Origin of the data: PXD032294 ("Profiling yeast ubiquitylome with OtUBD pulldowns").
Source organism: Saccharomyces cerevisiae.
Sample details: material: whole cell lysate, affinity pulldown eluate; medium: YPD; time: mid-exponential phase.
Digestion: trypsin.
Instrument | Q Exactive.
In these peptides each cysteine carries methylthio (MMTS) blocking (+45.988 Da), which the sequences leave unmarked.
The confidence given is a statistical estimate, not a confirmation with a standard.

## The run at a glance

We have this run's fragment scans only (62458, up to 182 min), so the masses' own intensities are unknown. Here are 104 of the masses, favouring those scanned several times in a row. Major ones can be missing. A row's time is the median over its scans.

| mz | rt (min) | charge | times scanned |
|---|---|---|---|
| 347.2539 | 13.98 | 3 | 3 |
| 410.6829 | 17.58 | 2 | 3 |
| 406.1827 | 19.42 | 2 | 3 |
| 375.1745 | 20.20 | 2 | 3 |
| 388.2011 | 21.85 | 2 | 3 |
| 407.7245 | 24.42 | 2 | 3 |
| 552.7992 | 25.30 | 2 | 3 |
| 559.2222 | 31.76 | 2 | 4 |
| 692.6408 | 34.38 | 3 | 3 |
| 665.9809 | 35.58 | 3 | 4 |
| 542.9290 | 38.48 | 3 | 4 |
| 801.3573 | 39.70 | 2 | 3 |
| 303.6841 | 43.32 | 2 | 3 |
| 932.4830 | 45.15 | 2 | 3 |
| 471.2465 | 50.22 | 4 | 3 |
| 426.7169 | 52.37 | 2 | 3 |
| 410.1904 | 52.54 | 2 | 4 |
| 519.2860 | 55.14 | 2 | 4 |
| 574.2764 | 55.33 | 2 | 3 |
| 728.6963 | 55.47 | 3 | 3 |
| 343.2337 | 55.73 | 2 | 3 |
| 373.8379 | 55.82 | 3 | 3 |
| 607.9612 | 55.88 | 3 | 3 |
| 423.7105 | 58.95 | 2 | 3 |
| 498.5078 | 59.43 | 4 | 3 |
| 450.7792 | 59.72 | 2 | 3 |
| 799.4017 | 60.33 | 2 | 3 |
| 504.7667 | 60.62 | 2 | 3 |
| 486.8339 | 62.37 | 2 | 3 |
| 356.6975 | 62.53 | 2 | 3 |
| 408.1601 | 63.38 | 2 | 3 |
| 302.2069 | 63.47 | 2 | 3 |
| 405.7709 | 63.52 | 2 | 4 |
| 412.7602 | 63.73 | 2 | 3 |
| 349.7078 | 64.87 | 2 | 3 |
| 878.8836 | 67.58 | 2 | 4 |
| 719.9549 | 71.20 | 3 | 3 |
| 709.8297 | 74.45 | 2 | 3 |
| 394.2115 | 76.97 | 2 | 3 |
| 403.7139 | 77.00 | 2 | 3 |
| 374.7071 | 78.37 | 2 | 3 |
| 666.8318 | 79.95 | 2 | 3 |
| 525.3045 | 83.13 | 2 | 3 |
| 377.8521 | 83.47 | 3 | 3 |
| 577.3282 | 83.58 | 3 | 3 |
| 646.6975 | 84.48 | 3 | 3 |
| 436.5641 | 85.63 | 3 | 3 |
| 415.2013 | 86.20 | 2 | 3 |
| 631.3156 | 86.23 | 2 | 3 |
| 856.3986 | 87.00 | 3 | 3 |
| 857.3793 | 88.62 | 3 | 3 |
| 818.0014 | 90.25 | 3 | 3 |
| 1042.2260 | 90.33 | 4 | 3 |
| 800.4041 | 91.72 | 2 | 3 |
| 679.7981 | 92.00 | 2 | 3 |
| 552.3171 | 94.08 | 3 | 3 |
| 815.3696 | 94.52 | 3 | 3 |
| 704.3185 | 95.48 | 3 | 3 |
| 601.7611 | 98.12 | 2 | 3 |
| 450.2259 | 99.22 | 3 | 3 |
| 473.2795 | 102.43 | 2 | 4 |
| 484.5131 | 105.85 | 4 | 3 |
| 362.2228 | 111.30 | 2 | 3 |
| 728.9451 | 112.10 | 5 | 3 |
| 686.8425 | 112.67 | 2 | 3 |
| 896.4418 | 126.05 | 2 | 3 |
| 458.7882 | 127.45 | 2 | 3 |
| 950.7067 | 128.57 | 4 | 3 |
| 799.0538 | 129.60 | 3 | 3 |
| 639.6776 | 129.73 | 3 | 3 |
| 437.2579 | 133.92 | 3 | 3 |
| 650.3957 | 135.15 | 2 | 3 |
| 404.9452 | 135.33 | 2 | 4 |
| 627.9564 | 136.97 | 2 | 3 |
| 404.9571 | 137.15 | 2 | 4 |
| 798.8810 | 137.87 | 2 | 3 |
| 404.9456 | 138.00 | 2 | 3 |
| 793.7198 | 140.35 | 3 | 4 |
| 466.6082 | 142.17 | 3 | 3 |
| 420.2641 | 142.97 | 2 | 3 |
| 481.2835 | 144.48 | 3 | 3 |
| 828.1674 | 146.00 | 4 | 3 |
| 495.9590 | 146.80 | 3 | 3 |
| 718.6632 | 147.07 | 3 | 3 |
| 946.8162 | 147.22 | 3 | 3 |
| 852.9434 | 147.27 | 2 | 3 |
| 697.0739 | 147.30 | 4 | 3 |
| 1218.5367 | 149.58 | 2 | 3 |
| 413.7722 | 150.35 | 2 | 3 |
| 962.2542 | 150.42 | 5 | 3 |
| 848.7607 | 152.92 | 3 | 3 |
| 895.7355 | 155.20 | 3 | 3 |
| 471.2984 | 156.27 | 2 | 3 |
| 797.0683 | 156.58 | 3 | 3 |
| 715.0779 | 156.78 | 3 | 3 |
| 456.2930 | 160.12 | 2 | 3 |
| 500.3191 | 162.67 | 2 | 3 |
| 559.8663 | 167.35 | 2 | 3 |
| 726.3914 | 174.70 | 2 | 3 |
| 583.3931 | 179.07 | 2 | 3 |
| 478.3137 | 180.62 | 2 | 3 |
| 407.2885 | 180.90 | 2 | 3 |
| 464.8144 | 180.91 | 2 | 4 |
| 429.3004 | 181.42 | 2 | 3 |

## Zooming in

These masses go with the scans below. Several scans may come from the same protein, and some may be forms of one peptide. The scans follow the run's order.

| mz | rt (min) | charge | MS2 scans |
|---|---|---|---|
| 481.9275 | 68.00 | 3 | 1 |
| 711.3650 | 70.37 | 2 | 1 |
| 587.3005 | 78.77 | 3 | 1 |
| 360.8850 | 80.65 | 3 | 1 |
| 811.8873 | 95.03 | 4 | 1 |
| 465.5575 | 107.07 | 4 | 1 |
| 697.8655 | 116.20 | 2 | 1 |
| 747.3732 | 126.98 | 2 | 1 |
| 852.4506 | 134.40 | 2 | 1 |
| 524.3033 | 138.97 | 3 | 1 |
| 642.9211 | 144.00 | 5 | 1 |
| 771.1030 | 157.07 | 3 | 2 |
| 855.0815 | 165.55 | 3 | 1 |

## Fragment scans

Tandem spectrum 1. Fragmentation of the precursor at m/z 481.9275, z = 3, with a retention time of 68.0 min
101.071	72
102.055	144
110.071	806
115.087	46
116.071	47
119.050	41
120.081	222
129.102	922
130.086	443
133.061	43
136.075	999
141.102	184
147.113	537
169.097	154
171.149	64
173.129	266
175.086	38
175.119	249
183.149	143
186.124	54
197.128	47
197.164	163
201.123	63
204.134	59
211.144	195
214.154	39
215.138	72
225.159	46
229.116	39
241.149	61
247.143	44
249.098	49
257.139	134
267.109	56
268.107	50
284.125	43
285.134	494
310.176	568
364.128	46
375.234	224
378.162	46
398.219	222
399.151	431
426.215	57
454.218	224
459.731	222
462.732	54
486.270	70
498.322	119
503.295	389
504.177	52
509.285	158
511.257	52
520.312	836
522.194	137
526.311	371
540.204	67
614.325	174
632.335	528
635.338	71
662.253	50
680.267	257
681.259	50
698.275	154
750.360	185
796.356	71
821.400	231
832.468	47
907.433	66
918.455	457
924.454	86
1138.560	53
Explained peaks: 147.113 y1 +K, 310.176 y2 +Y, 520.312 y4 +PL, 635.338 y5 +D, 750.360 y6 +D, 821.400 y7 +A, 918.455 y8 +P, 459.731 y8 2+, 526.311 b4, 924.454 b8, 462.732 b8 2+, 511.257 b9 2+ +P, 129.102 y1-H2O, 130.086 y1-NH3, 225.159 b2-NH3, 186.124 b3-H2O 2+, 509.285 b4-NH3, 907.433 b8-NH3, 454.218 b8-NH3 2+, 141.102 internal-PA-CO, 169.097 internal-PA, 183.149 internal-PL-CO, 211.144 internal-PL, 257.139 internal-FH-CO, 284.125 internal-PAD, 285.134 internal-FH, 398.219 internal-IFH, 399.151 internal-PADD, 110.071 immonium H, 120.081 immonium F, 136.075 immonium Y
Call: KIFHPADDPLYK
Certainty: near certain
Other contenders: none found
Probable second peptide in the scan: EHDSAASLEQSLR [z=3] - 175.119 y1, 267.109 b2, 375.234 y3, 503.295 y4, 540.204 b5, 632.335 y5, 698.275 b7

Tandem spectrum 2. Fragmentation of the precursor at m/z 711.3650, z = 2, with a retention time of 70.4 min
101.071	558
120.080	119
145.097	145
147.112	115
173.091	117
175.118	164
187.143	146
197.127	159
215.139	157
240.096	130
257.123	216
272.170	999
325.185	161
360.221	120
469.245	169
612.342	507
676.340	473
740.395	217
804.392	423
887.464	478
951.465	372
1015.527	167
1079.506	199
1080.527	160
Explained peaks: 175.118 y1 +R, 272.170 y2 +P, 676.340 y6, 804.392 y7 +Q, 951.465 y8 +F, 215.139 b2 +LT, 612.342 y6-CH4SO, 740.395 y7-CH4SO, 887.464 y8-CH4SO, 1015.527 y9-CH4SO, 197.127 b2-H2O, 325.185 b3-H2O, 187.143 a2, 257.123 internal-QQ, 101.071 immonium Q, 120.080 immonium F
Call: LTQQFQGM[+15.9949]SIPR
Certainty: near certain
Other contenders: none found

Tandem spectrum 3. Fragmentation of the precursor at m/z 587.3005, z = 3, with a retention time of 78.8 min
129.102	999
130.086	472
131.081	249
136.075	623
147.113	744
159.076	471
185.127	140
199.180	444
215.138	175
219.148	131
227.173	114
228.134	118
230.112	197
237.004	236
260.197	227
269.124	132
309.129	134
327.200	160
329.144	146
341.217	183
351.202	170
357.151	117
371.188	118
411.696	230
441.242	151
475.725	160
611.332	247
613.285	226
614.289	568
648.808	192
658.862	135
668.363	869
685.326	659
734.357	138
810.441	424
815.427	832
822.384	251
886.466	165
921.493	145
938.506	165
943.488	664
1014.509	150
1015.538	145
Explained peaks: 147.113 y1 +K, 351.202 y3 +GF, 938.506 y8, 614.289 b6, 685.326 b7 +A, 822.384 b8 +H, 411.696 b8 2+, 475.725 b9 2+ +Q, 613.285 b11 2+ +FQ, 648.808 b12 2+ +A, 129.102 y1-H2O, 130.086 y1-NH3, 329.144 internal-PSSG
Call: RPSSGEAHQFQALGFK
Certainty: near certain
Other contenders: none found

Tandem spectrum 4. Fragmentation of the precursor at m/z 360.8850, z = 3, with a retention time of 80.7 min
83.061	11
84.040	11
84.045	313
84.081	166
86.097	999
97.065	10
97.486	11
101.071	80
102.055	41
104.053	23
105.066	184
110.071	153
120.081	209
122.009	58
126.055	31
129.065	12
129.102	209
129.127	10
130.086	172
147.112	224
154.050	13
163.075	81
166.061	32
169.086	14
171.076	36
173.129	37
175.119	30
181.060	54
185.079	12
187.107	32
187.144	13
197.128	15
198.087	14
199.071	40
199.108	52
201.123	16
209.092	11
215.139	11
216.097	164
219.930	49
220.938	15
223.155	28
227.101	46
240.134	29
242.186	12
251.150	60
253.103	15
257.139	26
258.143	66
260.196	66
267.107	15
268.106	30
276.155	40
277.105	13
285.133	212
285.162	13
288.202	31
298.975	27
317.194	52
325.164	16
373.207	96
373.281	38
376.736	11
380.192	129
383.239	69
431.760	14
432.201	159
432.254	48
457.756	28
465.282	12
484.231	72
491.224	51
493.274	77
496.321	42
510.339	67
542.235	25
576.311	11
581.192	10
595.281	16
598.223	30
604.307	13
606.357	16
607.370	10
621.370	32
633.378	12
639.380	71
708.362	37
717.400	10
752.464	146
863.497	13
Explained peaks: 147.112 y1 +K, 260.196 y2 +L, 373.281 y3 +I, 187.144 y3 2+, 510.339 y4 +H, 639.380 y5 +E, 752.464 y6 +L, 376.736 y6 2+, 201.123 b2 +IS, 708.362 b6, 129.102 y1-H2O, 130.086 y1-NH3, 242.186 y2-H2O, 621.370 y5-H2O, 863.497 y7-NH3, 431.760 y7-H2O 2+, 432.254 y7-NH3 2+, 173.129 a2, 380.192 internal-LEH, 493.274 internal-LEHI, 84.045 immonium E-H2O, 84.081 immonium K-NH3, 86.097 immonium L/I, 101.071 immonium Q, 102.055 immonium E, 110.071 immonium H
Call: ISQLEHILK
Certainty: near certain
Other contenders: none found

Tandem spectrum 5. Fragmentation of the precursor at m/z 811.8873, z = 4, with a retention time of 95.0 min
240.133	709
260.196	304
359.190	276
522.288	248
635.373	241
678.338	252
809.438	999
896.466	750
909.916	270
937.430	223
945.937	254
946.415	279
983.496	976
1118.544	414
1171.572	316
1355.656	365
Explained peaks: 260.196 y2 +IK, 522.288 y4 +FD, 635.373 y5 +I, 809.438 y7 +SS, 896.466 y8 +S, 983.496 y9 +S, 1171.572 y11 +ST, 1355.656 y13 +PS, 678.338 y13 2+, 359.190 b3 +EKT, 909.916 b16 2+, 240.133 b2-H2O
Call: EKTPSVSETKTEEEENAPSSTSSSSIFDIK
Certainty: very likely
Other contenders: none found

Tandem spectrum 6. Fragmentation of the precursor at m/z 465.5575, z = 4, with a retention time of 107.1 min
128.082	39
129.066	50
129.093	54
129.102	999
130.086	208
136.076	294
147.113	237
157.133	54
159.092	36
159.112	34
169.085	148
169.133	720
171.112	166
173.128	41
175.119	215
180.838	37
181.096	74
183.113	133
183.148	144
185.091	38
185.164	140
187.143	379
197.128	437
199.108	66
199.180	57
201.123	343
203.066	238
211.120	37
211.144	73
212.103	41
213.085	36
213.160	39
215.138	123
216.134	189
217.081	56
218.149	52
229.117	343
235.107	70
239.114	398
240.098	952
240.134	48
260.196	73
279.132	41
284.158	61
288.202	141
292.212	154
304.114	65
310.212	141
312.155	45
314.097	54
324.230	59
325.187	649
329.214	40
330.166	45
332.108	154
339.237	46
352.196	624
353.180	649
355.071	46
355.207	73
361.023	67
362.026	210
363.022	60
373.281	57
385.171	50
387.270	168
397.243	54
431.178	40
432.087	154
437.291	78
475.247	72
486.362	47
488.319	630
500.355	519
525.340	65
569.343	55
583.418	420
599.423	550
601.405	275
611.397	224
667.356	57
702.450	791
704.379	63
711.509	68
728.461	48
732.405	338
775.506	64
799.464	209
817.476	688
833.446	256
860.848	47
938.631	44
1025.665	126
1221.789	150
Explained peaks: 147.113 y1 +K, 260.196 y2 +L, 373.281 y3 +L, 187.143 y3 2+, 486.362 y4 +L, 583.418 y5 +P, 292.212 y5 2+, 711.509 y6 +K, 938.631 y8 +VQ, 1025.665 y9 +S, 1221.789 y11 +PV, 611.397 y11 2+, 775.506 y14 2+ +ISK, 211.144 b2 +IP, 310.212 b3 +V, 129.102 y1-H2O, 130.086 y1-NH3, 183.148 a2
Call: IPVISKPVSVQKPLLLK
Certainty: very likely
Other contenders: none found

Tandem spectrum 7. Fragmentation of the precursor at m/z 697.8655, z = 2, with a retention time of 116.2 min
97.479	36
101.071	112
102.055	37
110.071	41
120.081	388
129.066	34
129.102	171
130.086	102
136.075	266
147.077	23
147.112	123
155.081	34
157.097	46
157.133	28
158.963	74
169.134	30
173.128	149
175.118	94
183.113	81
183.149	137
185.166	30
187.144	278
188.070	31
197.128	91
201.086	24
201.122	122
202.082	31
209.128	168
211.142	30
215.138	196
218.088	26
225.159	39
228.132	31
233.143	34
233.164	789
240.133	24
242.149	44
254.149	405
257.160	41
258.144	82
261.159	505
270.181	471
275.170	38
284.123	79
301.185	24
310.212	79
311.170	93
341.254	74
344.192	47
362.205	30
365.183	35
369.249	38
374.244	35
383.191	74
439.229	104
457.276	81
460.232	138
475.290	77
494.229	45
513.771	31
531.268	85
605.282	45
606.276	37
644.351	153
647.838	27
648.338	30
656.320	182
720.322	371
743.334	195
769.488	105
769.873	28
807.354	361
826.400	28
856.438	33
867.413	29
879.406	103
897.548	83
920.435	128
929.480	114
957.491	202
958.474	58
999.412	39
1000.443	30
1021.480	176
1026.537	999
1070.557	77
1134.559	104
Explained peaks: 147.112 y1 +K, 365.183 y3 +M[+15.9949]A, 494.229 y4 +E, 720.322 y6 +PE, 807.354 y7 +S, 920.435 y8 +L, 1021.480 y9 +T, 1134.559 y10 +I, 261.159 b2 +FI, 374.244 b3 +I, 475.290 b4 +T, 129.102 y1-H2O, 130.086 y1-NH3, 201.122 y2-NH3, 301.185 y3-CH4SO, 656.320 y6-CH4SO, 856.438 y8-CH4SO, 957.491 y9-CH4SO, 457.276 b4-H2O, 233.164 a2, 102.055 immonium E, 120.081 immonium F
Call: FIITLSPEEM[+15.9949]AK
Certainty: near certain
Other contenders: none found

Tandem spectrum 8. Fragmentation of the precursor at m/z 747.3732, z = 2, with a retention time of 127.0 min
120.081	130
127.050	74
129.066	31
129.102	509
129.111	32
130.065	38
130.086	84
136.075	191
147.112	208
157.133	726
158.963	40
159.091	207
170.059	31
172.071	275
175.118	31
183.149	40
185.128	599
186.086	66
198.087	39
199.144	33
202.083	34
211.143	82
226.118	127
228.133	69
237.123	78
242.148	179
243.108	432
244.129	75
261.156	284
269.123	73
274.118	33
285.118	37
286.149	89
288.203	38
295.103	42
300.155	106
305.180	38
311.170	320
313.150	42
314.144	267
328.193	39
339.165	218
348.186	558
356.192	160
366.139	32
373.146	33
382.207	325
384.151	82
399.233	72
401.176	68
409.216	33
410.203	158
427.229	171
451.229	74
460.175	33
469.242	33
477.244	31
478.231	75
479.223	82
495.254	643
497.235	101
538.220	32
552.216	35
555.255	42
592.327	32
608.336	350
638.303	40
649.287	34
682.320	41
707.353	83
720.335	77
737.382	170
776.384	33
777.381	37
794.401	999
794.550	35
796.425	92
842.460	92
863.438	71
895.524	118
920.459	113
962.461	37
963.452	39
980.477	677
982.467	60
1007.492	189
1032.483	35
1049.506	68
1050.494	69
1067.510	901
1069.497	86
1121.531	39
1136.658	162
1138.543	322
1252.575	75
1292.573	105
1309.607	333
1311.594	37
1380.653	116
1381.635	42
Explained peaks: 147.112 y1 +K, 261.156 y2 +N, 348.186 y3 +S, 495.254 y4 +F, 608.336 y5 +L, 737.382 y6 +E, 794.401 y7 +G, 980.477 y8 +W, 1067.510 y9 +S, 1138.543 y10 +A, 1252.575 y11 +N, 1309.607 y12 +G, 1380.653 y13 +A, 185.128 b2 +LA, 242.148 b3 +G, 356.192 b4 +N, 427.229 b5 +A, 129.102 y1-H2O, 130.086 y1-NH3, 244.129 y2-NH3, 477.244 y4-H2O, 478.231 y4-NH3, 776.384 y7-H2O, 777.381 y7-NH3, 962.461 y8-H2O, 963.452 y8-NH3, 1049.506 y9-H2O, 1050.494 y9-NH3, 1121.531 y10-NH3, 1292.573 y12-NH3, 339.165 b4-NH3, 409.216 b5-H2O, 410.203 b5-NH3, 497.235 b6-NH3, 682.320 b7-H2O, 982.467 b10-NH3, 157.133 a2, 399.233 a5, 129.066 internal-AG, 172.071 internal-GN, 186.086 internal-NA, 202.083 internal-SN, 243.108 internal-AGN, 274.118 internal-SW, 300.155 internal-GEL, 314.144 internal-AGNA, 373.146 internal-WGE, 120.081 immonium F, 159.091 immonium W
Call: LAGNASWGELFSNK
Certainty: near certain
Other contenders: none found

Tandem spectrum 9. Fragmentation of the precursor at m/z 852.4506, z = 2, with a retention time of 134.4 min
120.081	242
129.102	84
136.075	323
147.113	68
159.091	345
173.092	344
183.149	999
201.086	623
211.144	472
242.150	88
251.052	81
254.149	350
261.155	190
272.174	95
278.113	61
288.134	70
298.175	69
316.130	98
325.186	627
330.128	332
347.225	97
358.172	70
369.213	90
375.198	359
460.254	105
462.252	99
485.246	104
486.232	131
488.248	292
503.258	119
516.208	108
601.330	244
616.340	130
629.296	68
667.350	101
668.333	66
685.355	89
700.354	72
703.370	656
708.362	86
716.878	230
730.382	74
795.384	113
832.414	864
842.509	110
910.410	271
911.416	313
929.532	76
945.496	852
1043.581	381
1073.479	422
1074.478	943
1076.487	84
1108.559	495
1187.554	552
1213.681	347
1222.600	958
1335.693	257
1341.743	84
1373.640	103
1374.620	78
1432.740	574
Explained peaks: 147.113 y1 +K, 261.155 y2 +N, 375.198 y3 +N, 503.258 y4 +Q, 616.340 y5 +L, 703.370 y6 +S, 832.414 y7 +E, 945.496 y8 +I, 1108.559 y9 +Y, 1222.600 y10 +N, 1335.693 y11 +I, 1432.740 y12 +P, 716.878 y12 2+, 369.213 b4, 129.102 y1-H2O, 358.172 y3-NH3, 485.246 y4-H2O, 486.232 y4-NH3, 685.355 y6-H2O, 708.362 y12-NH3 2+, 254.149 b3-H2O, 183.149 internal-LP-CO, 211.144 internal-LP, 242.150 internal-LQ, 278.113 internal-NY, 298.175 internal-SLP, 325.186 internal-PIN, 488.248 internal-PINY, 601.330 internal-PINYI, 136.075 immonium Y
Call: ASLPINYIESLQNNK
Certainty: near certain
Other contenders: none found

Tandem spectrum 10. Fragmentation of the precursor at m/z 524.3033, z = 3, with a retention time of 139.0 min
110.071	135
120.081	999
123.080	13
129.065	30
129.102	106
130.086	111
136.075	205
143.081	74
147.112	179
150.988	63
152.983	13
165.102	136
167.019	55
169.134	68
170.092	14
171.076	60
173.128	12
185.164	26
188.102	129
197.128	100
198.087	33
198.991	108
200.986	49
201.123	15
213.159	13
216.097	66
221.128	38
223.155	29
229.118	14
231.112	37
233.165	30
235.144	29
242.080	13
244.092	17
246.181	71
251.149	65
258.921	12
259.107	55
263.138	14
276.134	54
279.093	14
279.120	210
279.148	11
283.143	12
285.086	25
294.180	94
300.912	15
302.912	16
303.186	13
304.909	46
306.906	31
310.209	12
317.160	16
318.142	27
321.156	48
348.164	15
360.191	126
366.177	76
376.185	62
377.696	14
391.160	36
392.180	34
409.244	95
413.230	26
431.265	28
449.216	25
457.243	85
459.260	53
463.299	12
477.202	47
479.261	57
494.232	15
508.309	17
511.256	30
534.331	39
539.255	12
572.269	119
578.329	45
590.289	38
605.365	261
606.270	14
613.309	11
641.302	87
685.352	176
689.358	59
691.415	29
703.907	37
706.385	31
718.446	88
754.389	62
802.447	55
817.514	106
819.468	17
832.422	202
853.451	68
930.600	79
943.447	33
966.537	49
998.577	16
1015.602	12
Explained peaks: 147.112 y1 +K, 246.181 y2 +V, 409.244 y3 +Y, 508.309 y4 +V, 605.365 y5 +P, 303.186 y5 2+, 718.446 y6 +I, 817.514 y7 +V, 930.600 y8 +L, 534.331 y9 2+ +H, 276.134 b2 +FQ, 391.160 b3 +D, 641.302 b5 +IH, 321.156 b5 2+, 754.389 b6 +L, 377.696 b6 2+, 853.451 b7 +V, 966.537 b8 +I, 129.102 y1-H2O, 130.086 y1-NH3, 259.107 b2-NH3, 613.309 a5, 169.134 internal-PV-CO, 185.164 internal-LV-CO, 197.128 internal-PV, 201.123 internal-DI-CO, 213.159 internal-LV, 216.097 internal-QD-CO, 223.155 internal-IH-CO, 229.118 internal-DI, 235.144 internal-VY-CO, 244.092 internal-QD, 251.149 internal-IH, 263.138 internal-VY, 310.209 internal-VIP, 360.191 internal-PVY, 366.177 internal-DIH, 459.260 internal-PVYV, 463.299 internal-IHLV, 479.261 internal-DIHL, 494.232 internal-QDIH, 110.071 immonium H, 120.081 immonium F, 136.075 immonium Y
Call: FQDIHLVIPVYVK
Certainty: near certain
Other contenders: none found

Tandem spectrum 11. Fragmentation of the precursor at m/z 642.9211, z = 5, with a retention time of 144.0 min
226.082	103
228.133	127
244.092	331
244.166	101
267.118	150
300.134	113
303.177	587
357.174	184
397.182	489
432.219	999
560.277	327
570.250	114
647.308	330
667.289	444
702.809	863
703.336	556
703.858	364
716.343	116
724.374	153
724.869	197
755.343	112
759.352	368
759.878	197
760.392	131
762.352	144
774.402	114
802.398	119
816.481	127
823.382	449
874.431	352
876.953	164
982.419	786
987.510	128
Explained peaks: 303.177 y2 +QR, 432.219 y3 +E, 560.277 y4 +Q, 647.308 y5 +S, 874.431 y7 +LN, 987.510 y8 +L, 982.419 b8, 667.289 b11 2+ +VHD, 702.809 b12 2+ +A, 759.352 b13 2+ +I, 823.382 b14 2+ +Q, 724.374 y12-H2O 2+, 724.869 y12-NH3 2+, 774.402 y13-NH3 2+, 228.133 internal-QV
Call: SDTYRFPDVHDAIQVQVNHLLNSQEQR via the M+1 peak
Certainty: very likely
Other contenders: none found

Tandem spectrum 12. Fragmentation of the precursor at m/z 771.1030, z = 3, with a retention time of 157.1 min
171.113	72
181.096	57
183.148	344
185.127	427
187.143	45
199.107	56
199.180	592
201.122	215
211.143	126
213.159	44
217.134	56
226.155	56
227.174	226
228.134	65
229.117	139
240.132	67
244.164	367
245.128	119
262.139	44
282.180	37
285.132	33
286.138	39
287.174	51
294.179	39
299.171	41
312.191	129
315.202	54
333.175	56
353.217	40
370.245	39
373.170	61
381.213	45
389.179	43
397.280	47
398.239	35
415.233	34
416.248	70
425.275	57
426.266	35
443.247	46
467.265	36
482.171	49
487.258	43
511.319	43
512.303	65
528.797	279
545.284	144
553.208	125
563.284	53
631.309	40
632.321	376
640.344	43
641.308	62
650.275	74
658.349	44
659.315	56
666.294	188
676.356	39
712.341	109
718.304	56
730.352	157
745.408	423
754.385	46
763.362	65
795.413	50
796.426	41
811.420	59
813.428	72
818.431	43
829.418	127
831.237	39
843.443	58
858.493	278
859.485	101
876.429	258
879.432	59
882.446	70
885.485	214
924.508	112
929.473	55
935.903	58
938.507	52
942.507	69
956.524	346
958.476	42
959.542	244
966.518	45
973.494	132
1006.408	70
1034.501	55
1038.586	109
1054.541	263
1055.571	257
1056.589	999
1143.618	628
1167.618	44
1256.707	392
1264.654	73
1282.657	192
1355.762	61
Explained peaks: 244.164 y2 +PK, 315.202 y3 +A, 416.248 y4 +T, 545.284 y5 +E, 632.321 y6 +S, 745.408 y7 +I, 858.493 y8 +L, 959.542 y9 +T, 1056.589 y10 +P, 528.797 y10 2+, 1143.618 y11 +S, 1256.707 y12 +L, 1355.762 y13 +V, 227.174 b2 +II, 658.349 b7, 885.485 b10 +GGI, 956.524 b11 +A, 1055.571 b12 +V, 226.155 y2-H2O, 398.239 y4-H2O, 942.507 y9-NH3, 1038.586 y10-H2O, 353.217 b4-H2O, 640.344 b7-H2O, 754.385 b9-H2O, 938.507 b11-H2O, 199.180 a2, 171.113 internal-GI, 181.096 internal-PT-H2O, 185.127 internal-IA, 199.107 internal-PT, 201.122 internal-IS, 213.159 internal-VL, 228.134 internal-GGI, 286.138 internal-SPT, 294.179 internal-PTL-H2O, 299.171 internal-GGIA, 312.191 internal-PTL, 397.280 internal-IAVL, 425.275 internal-PTLI, 443.247 internal-LISE, 512.303 internal-PTLIS
Call: IISGMGVGGIAVLSPTLISETAPK
Certainty: near certain
Other contenders: none found

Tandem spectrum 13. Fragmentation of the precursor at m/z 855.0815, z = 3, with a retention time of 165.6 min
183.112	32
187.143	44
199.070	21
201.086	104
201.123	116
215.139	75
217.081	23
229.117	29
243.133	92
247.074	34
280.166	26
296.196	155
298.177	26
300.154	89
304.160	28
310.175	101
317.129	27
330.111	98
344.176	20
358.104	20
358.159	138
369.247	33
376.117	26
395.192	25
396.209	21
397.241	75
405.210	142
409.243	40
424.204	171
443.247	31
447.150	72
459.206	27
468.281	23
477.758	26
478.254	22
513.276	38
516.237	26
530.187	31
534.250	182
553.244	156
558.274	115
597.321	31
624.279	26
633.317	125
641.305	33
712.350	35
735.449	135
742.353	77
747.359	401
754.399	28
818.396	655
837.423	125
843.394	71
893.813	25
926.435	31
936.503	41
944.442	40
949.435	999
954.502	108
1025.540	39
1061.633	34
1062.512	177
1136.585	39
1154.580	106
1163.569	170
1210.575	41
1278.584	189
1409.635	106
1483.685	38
Explained peaks: 304.160 y2 +ER, 405.210 y3 +T, 534.250 y4 +E, 633.317 y5 +V, 747.359 y6 +N, 818.396 y7 +A, 949.435 y8 +M, 1062.512 y9 +I, 1163.569 y10 +T, 1278.584 y11 +D, 1409.635 y12 +M, 201.123 b2 +VT, 443.247 b4 +IE, 558.274 b5 +D, 742.353 b7 +PS, 954.502 b9 +IV, 1025.540 b10 +A, 1154.580 b11 +E, 516.237 y4-H2O, 183.112 b2-H2O, 296.196 b3-H2O, 837.423 b8-H2O, 936.503 b9-H2O, 1136.585 b11-H2O, 1483.685 b14-H2O, 187.143 internal-TI-CO, 199.070 internal-DT-H2O, 201.086 internal-AE, 215.139 internal-TI, 217.081 internal-DT, 229.117 internal-VE, 243.133 internal-IE, 247.074 internal-MD, 280.166 internal-PSI-H2O, 298.177 internal-PSI, 300.154 internal-VAE, 317.129 internal-MAN, 358.104 internal-EMD-H2O, 358.159 internal-IED, 376.117 internal-EMD, 397.241 internal-PSIV, 447.150 internal-AEMD, 459.206 internal-TIED, 468.281 internal-PSIVA, 597.321 internal-PSIVAE
Call: VTIEDPSIVAEMDTIMANVETER
Certainty: near certain
Other contenders: none found

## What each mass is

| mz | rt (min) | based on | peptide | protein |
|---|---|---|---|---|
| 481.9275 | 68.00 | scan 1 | KIFHPADDPLYK | TOP2 |
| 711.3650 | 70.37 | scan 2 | LTQQFQGM[+15.9949]SIPR | GPI17 |
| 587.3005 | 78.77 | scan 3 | RPSSGEAHQFQALGFK | GRH1 |
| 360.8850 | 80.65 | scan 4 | ISQLEHILK | TOP2 |
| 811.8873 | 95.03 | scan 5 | EKTPSVSETKTEEEENAPSSTSSSSIFDIK | TOP2 |
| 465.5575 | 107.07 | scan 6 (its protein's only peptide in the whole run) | IPVISKPVSVQKPLLLK | NMD2 (rests on one peptide) |
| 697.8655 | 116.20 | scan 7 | FIITLSPEEM[+15.9949]AK | TOP2 |
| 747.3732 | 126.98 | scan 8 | LAGNASWGELFSNK | HXT2 |
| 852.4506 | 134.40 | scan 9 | ASLPINYIESLQNNK | GPI17 |
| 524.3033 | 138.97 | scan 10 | FQDIHLVIPVYVK | GPI17 |
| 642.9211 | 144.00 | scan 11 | SDTYRFPDVHDAIQVQVNHLLNSQEQR via the M+1 peak | GPI17 |
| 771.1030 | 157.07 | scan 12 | IISGMGVGGIAVLSPTLISETAPK | HXT2 |
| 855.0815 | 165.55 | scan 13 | VTIEDPSIVAEMDTIMANVETER | HXT2 |

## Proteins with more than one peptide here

- Scans 1, 4, 5 and 7: 4 peptides of DNA topoisomerase 2 (TOP2, P06786). These scans cover residues 15-23, 793-804, 943-954 and 1248-1277 of its 1428 residues.
- Scans 2, 9, 10 and 11: 4 peptides of GPI transamidase component GPI17 (GPI17, Q04080). These scans cover residues 35-89 and 397-408 of its 534 residues.
- Scans 8, 12 and 13: 3 peptides of High-affinity glucose transporter HXT2 (HXT2, P23585). These scans cover residues 166-189 and 273-309 of its 541 residues.